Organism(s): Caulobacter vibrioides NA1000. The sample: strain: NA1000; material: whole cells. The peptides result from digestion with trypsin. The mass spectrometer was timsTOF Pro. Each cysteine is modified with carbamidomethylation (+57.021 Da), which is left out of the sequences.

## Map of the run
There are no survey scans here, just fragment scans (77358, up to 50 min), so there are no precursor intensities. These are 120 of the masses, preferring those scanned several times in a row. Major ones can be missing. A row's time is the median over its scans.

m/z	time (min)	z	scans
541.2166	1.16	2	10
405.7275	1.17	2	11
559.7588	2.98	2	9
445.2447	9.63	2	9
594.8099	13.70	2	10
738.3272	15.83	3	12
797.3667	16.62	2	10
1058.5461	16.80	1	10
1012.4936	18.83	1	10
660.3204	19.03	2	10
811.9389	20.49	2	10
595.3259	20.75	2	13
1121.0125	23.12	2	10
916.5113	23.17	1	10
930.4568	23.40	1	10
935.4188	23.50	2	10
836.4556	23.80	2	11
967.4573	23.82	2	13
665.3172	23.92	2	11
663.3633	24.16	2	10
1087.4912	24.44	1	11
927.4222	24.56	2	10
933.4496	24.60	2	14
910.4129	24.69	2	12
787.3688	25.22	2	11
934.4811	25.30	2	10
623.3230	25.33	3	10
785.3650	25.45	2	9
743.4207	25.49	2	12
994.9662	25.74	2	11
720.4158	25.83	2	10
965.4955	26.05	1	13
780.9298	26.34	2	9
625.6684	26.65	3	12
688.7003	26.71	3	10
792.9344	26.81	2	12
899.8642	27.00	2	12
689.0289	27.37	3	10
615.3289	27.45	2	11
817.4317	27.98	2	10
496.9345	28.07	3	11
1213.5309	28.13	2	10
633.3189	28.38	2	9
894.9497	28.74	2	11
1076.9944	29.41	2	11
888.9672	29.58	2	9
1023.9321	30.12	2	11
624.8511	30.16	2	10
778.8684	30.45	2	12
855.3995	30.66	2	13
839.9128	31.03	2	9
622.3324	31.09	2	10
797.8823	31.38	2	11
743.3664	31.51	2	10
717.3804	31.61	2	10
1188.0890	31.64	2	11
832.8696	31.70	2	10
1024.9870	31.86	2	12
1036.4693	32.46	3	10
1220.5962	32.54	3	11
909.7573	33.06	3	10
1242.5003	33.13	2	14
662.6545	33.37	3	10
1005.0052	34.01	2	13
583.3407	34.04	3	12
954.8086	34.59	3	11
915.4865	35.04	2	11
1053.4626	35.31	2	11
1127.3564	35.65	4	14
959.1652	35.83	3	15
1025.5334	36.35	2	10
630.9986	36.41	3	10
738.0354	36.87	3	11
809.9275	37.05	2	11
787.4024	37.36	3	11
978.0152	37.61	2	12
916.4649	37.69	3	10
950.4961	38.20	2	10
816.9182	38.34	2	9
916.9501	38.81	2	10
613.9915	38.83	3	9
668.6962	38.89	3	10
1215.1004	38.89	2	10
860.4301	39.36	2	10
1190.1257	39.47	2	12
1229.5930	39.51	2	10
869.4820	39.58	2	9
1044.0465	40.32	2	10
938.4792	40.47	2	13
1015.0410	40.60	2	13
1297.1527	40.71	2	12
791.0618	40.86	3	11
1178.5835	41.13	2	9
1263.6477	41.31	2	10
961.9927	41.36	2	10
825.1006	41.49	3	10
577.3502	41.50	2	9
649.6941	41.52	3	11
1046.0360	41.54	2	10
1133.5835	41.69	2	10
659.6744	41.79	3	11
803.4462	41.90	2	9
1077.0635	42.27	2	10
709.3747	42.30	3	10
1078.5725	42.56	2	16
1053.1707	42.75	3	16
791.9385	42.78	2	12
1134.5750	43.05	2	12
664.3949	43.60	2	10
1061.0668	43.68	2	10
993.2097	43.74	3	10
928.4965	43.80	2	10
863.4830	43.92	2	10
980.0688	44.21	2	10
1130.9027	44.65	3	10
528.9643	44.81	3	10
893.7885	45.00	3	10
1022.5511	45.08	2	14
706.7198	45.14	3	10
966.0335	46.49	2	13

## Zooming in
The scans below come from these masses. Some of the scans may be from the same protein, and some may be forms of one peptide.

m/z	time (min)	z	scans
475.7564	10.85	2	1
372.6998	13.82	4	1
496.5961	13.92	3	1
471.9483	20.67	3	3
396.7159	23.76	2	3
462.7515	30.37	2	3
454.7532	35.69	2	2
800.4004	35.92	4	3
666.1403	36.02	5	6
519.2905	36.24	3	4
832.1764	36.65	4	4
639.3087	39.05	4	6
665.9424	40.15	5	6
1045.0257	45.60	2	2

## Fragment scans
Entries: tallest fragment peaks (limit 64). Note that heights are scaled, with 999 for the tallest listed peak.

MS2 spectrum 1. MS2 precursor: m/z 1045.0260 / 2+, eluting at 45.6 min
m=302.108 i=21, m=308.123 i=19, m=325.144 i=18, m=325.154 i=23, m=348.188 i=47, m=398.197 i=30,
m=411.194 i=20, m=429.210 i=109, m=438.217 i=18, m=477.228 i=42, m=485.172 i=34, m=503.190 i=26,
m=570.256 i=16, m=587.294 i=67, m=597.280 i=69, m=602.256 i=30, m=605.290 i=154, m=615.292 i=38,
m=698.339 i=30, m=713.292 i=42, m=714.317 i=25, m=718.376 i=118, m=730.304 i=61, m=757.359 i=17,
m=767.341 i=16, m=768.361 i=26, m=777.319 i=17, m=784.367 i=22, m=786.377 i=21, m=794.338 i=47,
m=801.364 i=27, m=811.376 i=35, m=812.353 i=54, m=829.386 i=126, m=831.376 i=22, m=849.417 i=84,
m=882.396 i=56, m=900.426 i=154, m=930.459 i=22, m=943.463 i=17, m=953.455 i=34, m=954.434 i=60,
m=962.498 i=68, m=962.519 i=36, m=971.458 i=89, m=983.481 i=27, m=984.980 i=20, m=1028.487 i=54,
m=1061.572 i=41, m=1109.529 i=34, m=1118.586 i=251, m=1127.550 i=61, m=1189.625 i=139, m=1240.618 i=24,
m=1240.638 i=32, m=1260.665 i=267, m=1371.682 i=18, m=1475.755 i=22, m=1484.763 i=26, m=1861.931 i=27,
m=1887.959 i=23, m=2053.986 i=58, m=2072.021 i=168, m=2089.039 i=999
Proposed peptides:
  NLNSWDVAAGVLMIQESGGK (99%)
Peak assignments: 2089.04: p | 1260.67: y13 | 1118.59: y11 | 900.43: b8 | 605.29: y6 | 1189.63: y12 | 829.39: b7 | 718.38: y7 | 429.21: b4 | 971.46: b9 | 849.42: y8 | 597.28: b5-H2O | 962.50: y9 | 587.29: a5 | 1127.55: b11 | 954.43: b9-NH3 | 1028.49: b10 | 812.35: b7-NH3 | 348.19: y4 | 713.29: b6-NH3 | 477.23: y5 | 1061.57: y10 | 615.29: b5 | 811.38: b7-H2O | 953.46: b9-H2O | 1109.53: b11-H2O | 1240.64: b12 | 1861.93: y18 | 503.19: int NSWD | 1484.76: b14 | 325.15: b3-NH3 | 411.19: b4-H2O | 1371.68: b13 | 943.46: a9

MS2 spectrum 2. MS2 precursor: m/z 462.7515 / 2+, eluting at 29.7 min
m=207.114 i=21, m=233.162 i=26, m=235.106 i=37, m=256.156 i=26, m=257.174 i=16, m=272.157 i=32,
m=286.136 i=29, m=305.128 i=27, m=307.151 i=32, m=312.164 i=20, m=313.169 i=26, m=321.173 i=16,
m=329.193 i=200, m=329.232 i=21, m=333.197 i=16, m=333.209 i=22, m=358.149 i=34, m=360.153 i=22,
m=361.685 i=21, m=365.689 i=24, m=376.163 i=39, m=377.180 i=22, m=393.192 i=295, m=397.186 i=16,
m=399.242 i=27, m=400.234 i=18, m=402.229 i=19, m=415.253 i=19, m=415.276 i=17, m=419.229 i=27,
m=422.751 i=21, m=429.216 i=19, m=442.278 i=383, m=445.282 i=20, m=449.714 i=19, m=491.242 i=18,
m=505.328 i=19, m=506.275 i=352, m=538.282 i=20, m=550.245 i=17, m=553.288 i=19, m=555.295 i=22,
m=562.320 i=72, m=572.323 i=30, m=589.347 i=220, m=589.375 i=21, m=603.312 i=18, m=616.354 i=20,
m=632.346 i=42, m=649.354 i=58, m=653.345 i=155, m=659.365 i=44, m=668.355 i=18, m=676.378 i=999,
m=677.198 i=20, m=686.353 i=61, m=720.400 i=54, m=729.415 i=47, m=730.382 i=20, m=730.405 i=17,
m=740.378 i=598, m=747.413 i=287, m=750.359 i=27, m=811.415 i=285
Proposed peptides:
  LASFIAM[+15.9949]R (99%)
Peak assignments: 676.38: y6-CH4SO | 740.38: y6 | 442.28: y4-CH4SO | 506.28: y4 | 393.19: y3 | 747.41: y7-CH4SO | 811.42: y7 | 589.35: y5-CH4SO | 329.19: y3-CH4SO | 653.35: y5 | 376.16: y3-NH3 | 272.16: b3 | 305.13: y2-NH3 | 419.23: b4 | 361.69: y6-H2O(2+)

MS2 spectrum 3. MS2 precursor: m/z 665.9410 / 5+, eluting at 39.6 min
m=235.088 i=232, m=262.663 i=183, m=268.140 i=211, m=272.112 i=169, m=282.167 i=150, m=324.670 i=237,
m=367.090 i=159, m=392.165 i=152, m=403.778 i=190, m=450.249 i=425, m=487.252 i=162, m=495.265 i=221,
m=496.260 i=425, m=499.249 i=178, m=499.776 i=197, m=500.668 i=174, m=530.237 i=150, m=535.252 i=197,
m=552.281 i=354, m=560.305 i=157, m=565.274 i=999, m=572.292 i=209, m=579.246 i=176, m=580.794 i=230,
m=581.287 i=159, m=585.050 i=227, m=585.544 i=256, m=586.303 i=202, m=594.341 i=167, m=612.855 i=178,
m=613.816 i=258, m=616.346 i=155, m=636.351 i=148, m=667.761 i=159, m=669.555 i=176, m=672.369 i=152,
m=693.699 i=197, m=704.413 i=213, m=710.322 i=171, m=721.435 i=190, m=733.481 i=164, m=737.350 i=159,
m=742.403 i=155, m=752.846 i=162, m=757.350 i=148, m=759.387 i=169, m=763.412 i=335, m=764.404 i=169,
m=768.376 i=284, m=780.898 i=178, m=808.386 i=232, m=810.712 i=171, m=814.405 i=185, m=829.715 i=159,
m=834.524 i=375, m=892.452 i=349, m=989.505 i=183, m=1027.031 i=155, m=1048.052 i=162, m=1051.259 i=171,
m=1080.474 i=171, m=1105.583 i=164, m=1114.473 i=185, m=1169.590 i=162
Proposed peptides:
  KQLTHLLIYNNGEHPHQAQNPEVVDFAGR (90%)
Peak assignments: 565.27: y5 | 450.25: y4 | 834.52: b7 | 552.28: y10(2+) | 892.45: y8 | 763.41: y7 | 495.27: y9(2+) | 704.41: b6-NH3 | 721.44: b6 | 989.51: y9 | 612.86: b10(2+) | 1048.05: b18(2+)

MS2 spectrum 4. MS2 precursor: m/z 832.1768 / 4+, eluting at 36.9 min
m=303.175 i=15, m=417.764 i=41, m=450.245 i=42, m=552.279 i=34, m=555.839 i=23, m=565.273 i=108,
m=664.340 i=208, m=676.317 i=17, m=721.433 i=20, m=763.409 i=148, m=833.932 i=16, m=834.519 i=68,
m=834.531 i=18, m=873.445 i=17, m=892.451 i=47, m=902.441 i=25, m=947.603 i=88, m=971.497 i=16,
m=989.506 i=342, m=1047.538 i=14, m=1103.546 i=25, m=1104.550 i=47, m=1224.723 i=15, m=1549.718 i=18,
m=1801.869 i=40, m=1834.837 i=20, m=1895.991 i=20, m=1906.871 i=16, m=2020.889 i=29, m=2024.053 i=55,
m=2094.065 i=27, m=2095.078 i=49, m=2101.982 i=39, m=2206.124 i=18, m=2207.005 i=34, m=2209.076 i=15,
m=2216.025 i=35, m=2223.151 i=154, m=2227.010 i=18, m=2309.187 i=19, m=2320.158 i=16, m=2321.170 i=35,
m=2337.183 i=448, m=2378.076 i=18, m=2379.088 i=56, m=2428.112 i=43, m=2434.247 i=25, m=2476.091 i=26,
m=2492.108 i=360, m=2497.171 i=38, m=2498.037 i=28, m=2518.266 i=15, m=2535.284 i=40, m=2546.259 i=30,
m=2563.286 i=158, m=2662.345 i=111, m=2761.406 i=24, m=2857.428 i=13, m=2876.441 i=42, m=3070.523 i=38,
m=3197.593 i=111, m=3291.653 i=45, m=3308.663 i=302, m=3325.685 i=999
The same neutral mass as scan 3, at another charge, but 3 min earlier. The peaks in common include scan 3's b6, b7, y4, y5, y7, y8, y9 and y10(2+).
Proposed peptides:
  KQLTHLLIYNNGEHPHQAQNPEVVDFAGR (99%)
Peak assignments: 3325.69: p | 2337.18: b20 | 989.51: y9 | 664.34: y6 | 2563.29: b22 | 2223.15: b19 | 763.41: y7 | 3197.59: y28 | 2662.35: b23 | 565.27: y5 | 947.60: b8 | 834.52: b7 | 2379.09: y21 | 2024.05: b17 | 2095.08: b18 | 892.45: y8 | 2876.44: b25 | 450.25: y4 | 417.76: b7(2+) | 1801.87: y16 | 2535.28: a22 | 2101.98: y19 | 2216.03: y20 | 2321.17: b20-NH3 iso1 | 552.28: y10(2+) | 2546.26: b22-NH3 | 1103.55: y10 | 2434.25: b21 | 2761.41: b24 | 555.84: b9(2+) | 1895.99: b16 | 721.43: b6 | 2309.19: a20 | 2206.12: b19-NH3 | 676.32: int PHQAQN | 2320.16: b20-NH3 | 971.50: y9-H2O | 303.18: y3 | 1224.72: b10

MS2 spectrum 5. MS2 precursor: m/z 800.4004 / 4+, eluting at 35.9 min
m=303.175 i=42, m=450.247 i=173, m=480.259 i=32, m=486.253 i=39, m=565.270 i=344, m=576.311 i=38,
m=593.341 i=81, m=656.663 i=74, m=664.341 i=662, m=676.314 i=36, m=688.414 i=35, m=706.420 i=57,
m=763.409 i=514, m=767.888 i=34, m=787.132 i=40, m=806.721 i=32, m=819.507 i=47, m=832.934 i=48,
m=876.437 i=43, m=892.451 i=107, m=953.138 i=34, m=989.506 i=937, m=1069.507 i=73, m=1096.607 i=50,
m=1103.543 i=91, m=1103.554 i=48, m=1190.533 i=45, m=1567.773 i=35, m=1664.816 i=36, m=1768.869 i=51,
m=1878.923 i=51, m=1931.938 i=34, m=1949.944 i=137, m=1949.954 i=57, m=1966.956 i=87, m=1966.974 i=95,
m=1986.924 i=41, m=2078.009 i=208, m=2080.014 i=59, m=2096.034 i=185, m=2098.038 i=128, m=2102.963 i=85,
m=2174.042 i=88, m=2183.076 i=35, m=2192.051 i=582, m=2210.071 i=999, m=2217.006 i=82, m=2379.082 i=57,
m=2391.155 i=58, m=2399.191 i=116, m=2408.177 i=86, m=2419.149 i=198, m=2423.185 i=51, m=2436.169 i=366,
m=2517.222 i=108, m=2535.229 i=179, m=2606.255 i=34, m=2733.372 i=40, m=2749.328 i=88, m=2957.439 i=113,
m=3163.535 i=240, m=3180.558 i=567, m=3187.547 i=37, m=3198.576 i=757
Relative to scan 3, the neutral mass is about 127.10 Da lighter. Recurring here: scan 3's y4, y5, y7, y8 and y9.
Proposed peptides:
  QLTHLLIYNN[+0.9840]GEHPHQAQNPEVVDFAGR (90%)
Peak assignments: 2210.07: b19 | 989.51: y9 | 3198.58: p | 664.34: y6 | 2192.05: b19-H2O | 763.41: y7 | 2436.17: b21 | 565.27: y5 | 2078.01: b18-H2O | 2419.15: b21-NH3 | 2096.03: b18 | 2535.23: b22 | 450.25: y4 | 2957.44: y26 | 2517.22: b22-H2O | 892.45: y8 | 1103.54: y10 | 2749.33: b24 | 2408.18: a21 | 2102.96: y19 | 2217.01: y20 | 593.34: b5 | 656.66: b17(3+) | 706.42: b6 | 1949.95: b17-H2O | 1878.92: b16-H2O | 1768.87: b15 | 1096.61: b9 | 819.51: b7 | 1190.53: y21(2+) | 876.44: b15-NH3(2+) | 303.18: y3 | 486.25: y9-H2O(2+) | 576.31: b5-NH3 | 1664.82: y15 | 676.31: int PHQAQN | 1567.77: y14 | 688.41: b6-H2O | 2606.26: y23 | 767.89: b13(2+) | 480.26: b4

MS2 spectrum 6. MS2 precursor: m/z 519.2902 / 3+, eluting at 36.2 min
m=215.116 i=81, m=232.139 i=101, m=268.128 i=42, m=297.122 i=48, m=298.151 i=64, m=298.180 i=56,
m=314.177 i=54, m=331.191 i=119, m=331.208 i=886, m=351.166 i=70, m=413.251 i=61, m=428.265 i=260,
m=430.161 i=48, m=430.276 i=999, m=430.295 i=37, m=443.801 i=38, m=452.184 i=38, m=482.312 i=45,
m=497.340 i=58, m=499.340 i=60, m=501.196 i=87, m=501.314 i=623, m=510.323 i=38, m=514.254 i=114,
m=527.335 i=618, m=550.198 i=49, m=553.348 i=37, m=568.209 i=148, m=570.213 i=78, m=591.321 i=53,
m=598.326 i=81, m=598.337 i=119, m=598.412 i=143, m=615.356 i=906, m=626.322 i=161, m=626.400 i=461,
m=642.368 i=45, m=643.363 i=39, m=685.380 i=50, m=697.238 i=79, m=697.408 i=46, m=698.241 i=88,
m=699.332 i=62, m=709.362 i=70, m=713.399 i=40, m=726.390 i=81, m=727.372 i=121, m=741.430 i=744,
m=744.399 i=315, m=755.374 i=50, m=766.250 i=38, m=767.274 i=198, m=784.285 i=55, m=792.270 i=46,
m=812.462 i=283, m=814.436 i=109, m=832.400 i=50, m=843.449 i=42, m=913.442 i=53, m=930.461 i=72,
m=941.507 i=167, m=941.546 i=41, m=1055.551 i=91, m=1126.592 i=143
Proposed peptides:
  KWIVVDAENAVVGR (99%)
Peak assignments: 430.28: y4 | 615.36: y6 | 331.21: y3 | 741.43: b6 | 501.31: y5 | 527.34: b4 | 626.40: b5 | 744.40: y7 | 812.46: b7 | 428.27: b3 | 941.51: b8 | 1126.59: b10 | 727.37: y7-NH3 | 232.14: y2 | 1055.55: b9 | 598.33: y6-NH3 | 726.39: y7-H2O | 215.12: y2-NH3 | 930.46: y9 | 298.15: b2-NH3 | 413.25: y4-NH3 | 499.34: a4 | 913.44: y9-NH3

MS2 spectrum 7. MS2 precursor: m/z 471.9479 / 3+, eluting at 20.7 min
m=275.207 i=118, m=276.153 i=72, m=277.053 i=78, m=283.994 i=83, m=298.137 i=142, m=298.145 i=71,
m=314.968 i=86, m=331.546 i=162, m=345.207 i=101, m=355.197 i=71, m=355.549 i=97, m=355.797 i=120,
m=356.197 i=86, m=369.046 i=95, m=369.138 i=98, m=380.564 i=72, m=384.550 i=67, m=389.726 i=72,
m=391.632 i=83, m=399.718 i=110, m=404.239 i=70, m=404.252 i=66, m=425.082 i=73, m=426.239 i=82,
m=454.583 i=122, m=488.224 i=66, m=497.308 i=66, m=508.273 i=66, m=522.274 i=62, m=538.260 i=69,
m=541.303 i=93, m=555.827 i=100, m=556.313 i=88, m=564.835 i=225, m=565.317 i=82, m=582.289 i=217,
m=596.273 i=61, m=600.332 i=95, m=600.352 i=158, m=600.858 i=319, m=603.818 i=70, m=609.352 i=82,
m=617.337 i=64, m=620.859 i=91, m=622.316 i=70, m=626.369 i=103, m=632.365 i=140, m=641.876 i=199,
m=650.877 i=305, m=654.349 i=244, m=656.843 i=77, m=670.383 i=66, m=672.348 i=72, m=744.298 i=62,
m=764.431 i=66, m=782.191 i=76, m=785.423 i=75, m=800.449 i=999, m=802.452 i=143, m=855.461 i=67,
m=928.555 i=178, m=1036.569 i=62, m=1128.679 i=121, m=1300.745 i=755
Proposed peptides:
  ITASLKPAEVEKK (99%)
Peak assignments: 800.45: y7 | 1300.75: y12 | 650.88: y12(2+) | 654.35: int PAEVEK | 564.84: y10(2+) | 641.88: y12-H2O(2+) | 928.56: y8 | 600.35: y11(2+) | 632.37: y5 | 1128.68: y10 | 275.21: y2 | 555.83: y10-H2O(2+) | 556.31: y10-NH3(2+) | 355.20: b4-H2O | 404.25: y3

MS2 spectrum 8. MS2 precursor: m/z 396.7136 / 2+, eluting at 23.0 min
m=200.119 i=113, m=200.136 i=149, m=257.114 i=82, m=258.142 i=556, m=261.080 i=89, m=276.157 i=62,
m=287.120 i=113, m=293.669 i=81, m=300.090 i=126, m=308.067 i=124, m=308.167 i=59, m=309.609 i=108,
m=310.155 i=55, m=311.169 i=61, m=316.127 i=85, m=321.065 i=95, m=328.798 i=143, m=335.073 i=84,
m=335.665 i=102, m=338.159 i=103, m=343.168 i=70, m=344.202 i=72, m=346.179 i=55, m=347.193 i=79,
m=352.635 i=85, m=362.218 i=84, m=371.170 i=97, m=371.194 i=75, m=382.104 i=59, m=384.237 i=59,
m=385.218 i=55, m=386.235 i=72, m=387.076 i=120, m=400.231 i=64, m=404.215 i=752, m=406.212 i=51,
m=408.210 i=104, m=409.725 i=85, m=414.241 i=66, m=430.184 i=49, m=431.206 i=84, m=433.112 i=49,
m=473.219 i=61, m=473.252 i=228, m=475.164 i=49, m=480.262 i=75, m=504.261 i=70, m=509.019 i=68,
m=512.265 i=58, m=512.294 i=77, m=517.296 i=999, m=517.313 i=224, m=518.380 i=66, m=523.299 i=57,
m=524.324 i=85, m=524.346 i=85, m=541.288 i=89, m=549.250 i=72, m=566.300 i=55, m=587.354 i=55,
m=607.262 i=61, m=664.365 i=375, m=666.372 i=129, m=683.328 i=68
Proposed peptides:
  GAFLGAEK (90%)
Peak assignments: 517.30: y5 | 404.22: y4 | 258.14: y2-H2O | 664.37: y6 | 347.19: y3 | 371.19: int LGAE | 276.16: y2

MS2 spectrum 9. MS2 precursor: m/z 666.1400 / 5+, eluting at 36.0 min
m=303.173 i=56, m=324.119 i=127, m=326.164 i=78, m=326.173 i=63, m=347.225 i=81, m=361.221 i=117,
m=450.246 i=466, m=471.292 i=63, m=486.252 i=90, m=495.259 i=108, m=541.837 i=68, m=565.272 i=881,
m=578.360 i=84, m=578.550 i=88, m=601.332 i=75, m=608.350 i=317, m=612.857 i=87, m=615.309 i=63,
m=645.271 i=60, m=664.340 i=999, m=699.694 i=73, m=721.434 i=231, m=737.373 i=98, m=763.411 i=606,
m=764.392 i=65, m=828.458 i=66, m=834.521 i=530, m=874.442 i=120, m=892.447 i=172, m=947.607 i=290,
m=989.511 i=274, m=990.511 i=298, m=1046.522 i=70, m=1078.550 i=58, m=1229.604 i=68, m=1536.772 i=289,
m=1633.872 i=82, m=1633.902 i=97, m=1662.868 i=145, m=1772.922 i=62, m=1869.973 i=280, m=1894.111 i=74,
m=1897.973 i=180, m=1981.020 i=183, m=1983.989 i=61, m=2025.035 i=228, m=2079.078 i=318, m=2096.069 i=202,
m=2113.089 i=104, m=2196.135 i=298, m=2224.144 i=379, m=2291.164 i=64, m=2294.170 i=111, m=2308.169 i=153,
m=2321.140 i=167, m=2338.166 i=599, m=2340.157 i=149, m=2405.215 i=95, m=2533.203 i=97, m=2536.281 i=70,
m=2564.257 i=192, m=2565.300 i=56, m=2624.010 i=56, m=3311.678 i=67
Compared with scan 4, the neutral mass is about 0.99 Da heavier. Recurring here: that scan's b8, y3, y4, y5, y6, y7, y8 and y9. Shifted by that mass: that scan's b17 to 2025.04, b18 to 2096.07, b19 to 2224.14, b20 to 2338.17, b22 to 2564.26.
Proposed peptides:
  KQLTHLLIYNN[+0.9840]GEHPHQAQNPEVVDFAGR (75%)
  KQLTHLLIYNNGEHPHQ[+0.9840]AQNPEVVDFAGR (10%)
Peak assignments, assuming the first: 664.34: y6 | 565.27: y5 | 763.41: y7 | 2338.17: b20 | 834.52: b7 | 450.25: y4 | 2224.14: b19 | 608.35: b5 | 990.51: y9 iso1 | 2196.14: a19 | 947.61: b8 | 989.51: y9 | 721.43: b6 | 2025.04: b17 | 2096.07: b18 | 2564.26: b22 | 892.45: y8 | 2321.14: b20-NH3 | 1662.87: b14 | 874.44: y8-H2O | 361.22: b6(2+) | 495.26: y9(2+) | 486.25: y9-H2O(2+) | 612.86: b10(2+) | 2536.28: a22 | 326.17: int PEV | 471.29: b4 | 303.17: y3

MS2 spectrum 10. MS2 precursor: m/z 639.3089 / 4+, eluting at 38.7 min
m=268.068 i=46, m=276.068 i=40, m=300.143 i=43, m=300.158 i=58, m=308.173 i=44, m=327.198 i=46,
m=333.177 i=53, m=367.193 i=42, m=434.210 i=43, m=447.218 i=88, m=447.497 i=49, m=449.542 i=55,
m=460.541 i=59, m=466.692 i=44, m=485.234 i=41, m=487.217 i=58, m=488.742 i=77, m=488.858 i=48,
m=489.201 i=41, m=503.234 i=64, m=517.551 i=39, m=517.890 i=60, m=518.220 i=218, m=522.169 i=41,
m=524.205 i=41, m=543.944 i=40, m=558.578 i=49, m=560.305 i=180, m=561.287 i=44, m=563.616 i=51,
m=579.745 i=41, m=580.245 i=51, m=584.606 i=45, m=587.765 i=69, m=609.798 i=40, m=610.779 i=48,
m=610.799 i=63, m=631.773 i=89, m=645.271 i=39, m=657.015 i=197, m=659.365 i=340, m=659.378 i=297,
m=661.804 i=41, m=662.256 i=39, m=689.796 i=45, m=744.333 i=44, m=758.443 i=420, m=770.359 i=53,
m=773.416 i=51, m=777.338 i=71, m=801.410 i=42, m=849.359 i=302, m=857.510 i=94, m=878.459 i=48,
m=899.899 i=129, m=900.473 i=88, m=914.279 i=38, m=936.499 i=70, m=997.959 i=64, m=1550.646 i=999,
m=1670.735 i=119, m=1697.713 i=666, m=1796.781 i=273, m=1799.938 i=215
Proposed peptides:
  HRPDYTPHVDCGDFVVVINADK (99%)
Peak assignments: 1550.65: b13 | 1697.71: b14 | 758.44: y7 | 849.36: b14(2+) | 659.38: y6 | 1796.78: b15 | 560.31: y5 | 857.51: y8 | 447.22: y4 | 997.96: b17(2+) | 517.89: b13(3+) iso1 | 333.18: y3 | 770.36: b6 | 689.80: b11(2+) | 434.21: b7(2+) | 517.55: b13(3+)

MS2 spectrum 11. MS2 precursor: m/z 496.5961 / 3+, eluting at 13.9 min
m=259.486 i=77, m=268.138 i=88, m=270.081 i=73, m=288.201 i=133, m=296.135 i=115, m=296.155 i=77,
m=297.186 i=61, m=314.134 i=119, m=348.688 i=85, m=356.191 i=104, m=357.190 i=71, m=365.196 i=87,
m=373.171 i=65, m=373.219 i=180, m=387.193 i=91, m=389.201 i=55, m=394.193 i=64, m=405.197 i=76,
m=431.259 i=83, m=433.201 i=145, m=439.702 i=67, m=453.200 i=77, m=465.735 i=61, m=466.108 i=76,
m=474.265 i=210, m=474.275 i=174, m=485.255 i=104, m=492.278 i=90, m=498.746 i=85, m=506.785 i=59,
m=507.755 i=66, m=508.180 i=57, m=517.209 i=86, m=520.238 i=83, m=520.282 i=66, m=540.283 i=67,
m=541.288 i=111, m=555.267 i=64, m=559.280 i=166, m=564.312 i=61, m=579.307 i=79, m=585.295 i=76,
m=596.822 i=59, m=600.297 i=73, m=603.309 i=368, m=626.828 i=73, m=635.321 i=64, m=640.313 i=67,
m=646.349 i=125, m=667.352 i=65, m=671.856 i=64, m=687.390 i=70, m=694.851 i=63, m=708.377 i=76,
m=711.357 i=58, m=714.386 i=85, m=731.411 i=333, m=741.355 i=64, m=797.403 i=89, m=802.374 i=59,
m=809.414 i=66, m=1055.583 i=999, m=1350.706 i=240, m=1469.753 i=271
Proposed peptides:
  HTGHPGGIKETTPR (99%)
Peak assignments: 1055.58: y10 | 603.31: y5 | 731.41: y6 | 1350.71: y13 | 474.27: y4 | 373.22: y3 | 433.20: b4 | 296.14: b3 | 356.19: y3-NH3 | 268.14: a3 | 498.75: b10-H2O(2+) | 714.39: y6-NH3 | 405.20: a4 | 585.30: y5-H2O | 600.30: b12-NH3(2+) | 507.76: b10(2+) | 667.35: y13-NH3(2+) | 596.82: y11(2+)

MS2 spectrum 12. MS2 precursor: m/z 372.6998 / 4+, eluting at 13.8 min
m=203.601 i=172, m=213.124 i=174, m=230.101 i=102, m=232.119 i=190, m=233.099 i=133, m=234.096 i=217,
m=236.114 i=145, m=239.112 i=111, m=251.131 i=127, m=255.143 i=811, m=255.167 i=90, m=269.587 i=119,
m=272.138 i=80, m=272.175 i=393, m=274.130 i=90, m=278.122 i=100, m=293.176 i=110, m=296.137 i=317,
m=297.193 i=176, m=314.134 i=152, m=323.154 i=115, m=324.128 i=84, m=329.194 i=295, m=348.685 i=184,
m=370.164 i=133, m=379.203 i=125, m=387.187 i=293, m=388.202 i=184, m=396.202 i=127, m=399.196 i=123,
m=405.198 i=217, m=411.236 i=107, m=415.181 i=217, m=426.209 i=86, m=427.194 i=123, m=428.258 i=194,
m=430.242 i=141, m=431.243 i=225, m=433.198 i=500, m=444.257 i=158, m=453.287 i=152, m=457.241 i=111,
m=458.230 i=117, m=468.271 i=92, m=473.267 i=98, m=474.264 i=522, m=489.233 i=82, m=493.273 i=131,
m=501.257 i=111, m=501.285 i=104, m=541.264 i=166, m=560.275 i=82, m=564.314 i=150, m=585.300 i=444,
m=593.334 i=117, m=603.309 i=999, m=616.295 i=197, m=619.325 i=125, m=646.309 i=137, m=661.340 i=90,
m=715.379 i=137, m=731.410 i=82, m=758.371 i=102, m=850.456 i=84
Same neutral mass as scan 11, at another charge and at about the same time. Recurring here: scan 11's b3, b4, y4, y5 and y6.
Proposed peptides:
  HTGHPGGIKETTPR (99%)
Peak assignments: 603.31: y5 | 255.14: y2-NH3 | 474.26: y4 | 433.20: b4 | 585.30: y5-H2O | 272.18: y2 | 296.14: b3 | 415.18: b4-H2O | 453.29: int PGGIK | 239.11: b2 | 457.24: y4-NH3 | 278.12: b3-H2O | 731.41: y6

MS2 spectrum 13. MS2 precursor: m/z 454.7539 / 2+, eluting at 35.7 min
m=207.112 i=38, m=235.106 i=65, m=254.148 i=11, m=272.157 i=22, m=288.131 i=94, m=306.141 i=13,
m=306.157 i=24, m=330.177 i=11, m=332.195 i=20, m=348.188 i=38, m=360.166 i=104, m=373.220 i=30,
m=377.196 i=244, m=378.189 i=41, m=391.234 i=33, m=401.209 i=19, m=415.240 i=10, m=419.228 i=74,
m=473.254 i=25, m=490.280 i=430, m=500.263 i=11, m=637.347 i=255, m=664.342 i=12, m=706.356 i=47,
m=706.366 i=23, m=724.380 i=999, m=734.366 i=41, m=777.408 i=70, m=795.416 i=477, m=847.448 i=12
Compared with scan 2, the neutral mass is about 16.00 Da lighter. The peaks in common include that scan's b3 and b4. Shifted by that mass: scan 2's y3 to 377.20, y4 to 490.28, y5 to 637.35, y6 to 724.38, y7 to 795.42.
Proposed peptides:
  LASFIAMR (99%)
Peak assignments: 724.38: y6 | 795.42: y7 | 490.28: y4 | 637.35: y5 | 377.20: y3 | 360.17: y3-NH3 | 419.23: b4 | 777.41: y7-H2O | 235.11: int SF | 207.11: int SF-CO | 348.19: int SFI | 391.23: a4 | 473.25: y4-NH3 | 306.16: y2 | 706.37: y6-H2O | 272.16: b3 | 332.20: int FIA | 306.14: int ASF | 254.15: b3-H2O

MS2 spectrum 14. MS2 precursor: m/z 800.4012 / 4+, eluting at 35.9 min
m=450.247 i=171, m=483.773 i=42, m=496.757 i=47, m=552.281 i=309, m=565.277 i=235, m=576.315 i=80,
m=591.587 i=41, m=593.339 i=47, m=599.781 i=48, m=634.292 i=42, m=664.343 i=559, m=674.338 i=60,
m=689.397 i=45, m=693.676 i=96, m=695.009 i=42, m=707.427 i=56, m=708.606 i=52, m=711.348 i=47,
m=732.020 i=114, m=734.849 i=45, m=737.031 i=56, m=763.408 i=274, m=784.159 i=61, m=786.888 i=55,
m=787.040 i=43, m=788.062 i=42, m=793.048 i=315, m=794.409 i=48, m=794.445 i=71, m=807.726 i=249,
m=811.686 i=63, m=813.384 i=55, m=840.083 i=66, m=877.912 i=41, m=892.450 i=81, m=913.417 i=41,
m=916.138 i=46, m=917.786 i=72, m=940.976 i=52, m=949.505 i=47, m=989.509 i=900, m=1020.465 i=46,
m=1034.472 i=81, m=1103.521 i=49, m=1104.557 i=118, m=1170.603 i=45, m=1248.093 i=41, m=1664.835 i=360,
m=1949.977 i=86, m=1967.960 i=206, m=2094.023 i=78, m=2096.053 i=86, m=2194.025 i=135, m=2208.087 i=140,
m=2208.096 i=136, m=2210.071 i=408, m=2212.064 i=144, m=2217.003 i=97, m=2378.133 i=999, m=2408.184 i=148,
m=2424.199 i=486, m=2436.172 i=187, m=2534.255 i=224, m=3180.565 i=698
The same precursor as scan 5 and at about the same time. Recurring here: that scan's y4, y5, y6, y7, y8, y9, y15 and y20.
Proposed peptides:
  QLTHLLIYNN[+0.9840]GEHPHQAQNPEVVDFAGR (50%)
  QLTHLLIYNNGEHPHQAQNPEVVDFAGR at M+1 (15%)
  QLTHLLIYN[+0.9840]NGEHPHQAQNPEVVDFAGR (10%)
Peak assignments, assuming the first: 989.51: y9 | 664.34: y6 | 2210.07: b19 | 1664.84: y15 | 552.28: y10(2+) | 763.41: y7 | 565.28: y5 | 1967.96: b17 | 2436.17: b21 | 450.25: y4 | 2408.18: a21 | 2217.00: y20 | 1949.98: b17-H2O | 2096.05: b18 | 892.45: y8 | 576.32: b5-NH3 | 593.34: b5 | 689.40: b6-NH3

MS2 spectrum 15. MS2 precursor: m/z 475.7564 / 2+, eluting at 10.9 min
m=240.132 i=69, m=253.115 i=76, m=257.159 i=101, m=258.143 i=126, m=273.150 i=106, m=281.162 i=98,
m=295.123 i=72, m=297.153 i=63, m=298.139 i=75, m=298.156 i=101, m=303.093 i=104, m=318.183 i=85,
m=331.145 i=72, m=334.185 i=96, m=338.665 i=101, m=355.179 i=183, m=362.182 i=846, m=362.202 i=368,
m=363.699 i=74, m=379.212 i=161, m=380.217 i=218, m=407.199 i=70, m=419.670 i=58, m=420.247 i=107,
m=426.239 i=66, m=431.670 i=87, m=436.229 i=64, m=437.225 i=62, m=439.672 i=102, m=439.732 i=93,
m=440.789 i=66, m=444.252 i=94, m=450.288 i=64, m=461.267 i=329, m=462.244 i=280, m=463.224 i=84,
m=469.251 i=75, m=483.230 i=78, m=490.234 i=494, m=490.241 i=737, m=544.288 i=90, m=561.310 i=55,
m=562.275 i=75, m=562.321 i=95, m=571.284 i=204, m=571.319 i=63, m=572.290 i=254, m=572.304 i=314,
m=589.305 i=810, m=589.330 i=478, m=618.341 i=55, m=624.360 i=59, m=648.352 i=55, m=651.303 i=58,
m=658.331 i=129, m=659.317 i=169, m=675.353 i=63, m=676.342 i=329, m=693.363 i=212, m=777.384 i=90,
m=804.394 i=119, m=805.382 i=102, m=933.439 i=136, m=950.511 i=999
Proposed peptides:
  [-18.0106]-ELHQVSQK (90%)
Peak assignments: 950.51: p | 362.18: b3 | 589.31: b5 | 490.24: b4 | 589.33: y5 | 362.20: y3 | 461.27: y4 | 676.34: b6 | 572.30: y5-NH3 | 462.24: a4 | 572.29: b5-NH3 | 355.18: y6-NH3(2+) | 659.32: b6-NH3 | 658.33: b6-H2O | 258.14: y2-NH3 | 804.39: b7 | 420.25: y7(2+) | 257.16: y2-H2O | 334.19: a3 | 444.25: y4-NH3 | 363.70: y6(2+) | 571.32: y5-H2O | 561.31: a5

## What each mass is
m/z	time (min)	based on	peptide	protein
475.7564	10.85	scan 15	[-18.0106]-ELHQVSQK	suhB
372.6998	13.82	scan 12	HTGHPGGIKETTPR	rplM
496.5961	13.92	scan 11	HTGHPGGIKETTPR	rplM
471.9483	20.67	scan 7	ITASLKPAEVEKK	rplM
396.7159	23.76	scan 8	GAFLGAEK	suhB
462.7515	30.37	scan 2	LASFIAM[+15.9949]R	rplM
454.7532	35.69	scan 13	LASFIAMR	rplM
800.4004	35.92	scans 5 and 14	QLTHLLIYNN[+0.9840]GEHPHQAQNPEVVDFAGR	rplM
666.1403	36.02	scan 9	KQLTHLLIYNN[+0.9840]GEHPHQAQNPEVVDFAGR (site uncertain)	rplM
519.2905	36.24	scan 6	KWIVVDAENAVVGR	rplM
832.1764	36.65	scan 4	KQLTHLLIYNNGEHPHQAQNPEVVDFAGR	rplM
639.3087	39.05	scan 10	HRPDYTPHVDCGDFVVVINADK	rplM
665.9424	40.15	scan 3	KQLTHLLIYNNGEHPHQAQNPEVVDFAGR	rplM
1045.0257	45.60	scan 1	NLNSWDVAAGVLMIQESGGK	suhB

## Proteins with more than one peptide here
- Scans 1, 8 and 15: 3 peptides of Inositol-1-monophosphatase (suhB, Q9A3D5). These scans cover residues 126-133, 166-173 and 202-221 of its 256 residues.
- Scans 2, 3, 4, 5, 6, 7, 9, 10, 11, 12 and 13: 7 peptides of Large ribosomal subunit protein uL13 (rplM, A0A0H3C7X8). These scans cover residues 4-37, 42-63, 79-92 and 121-149 of its 157 residues. Scan 14 may belong here too.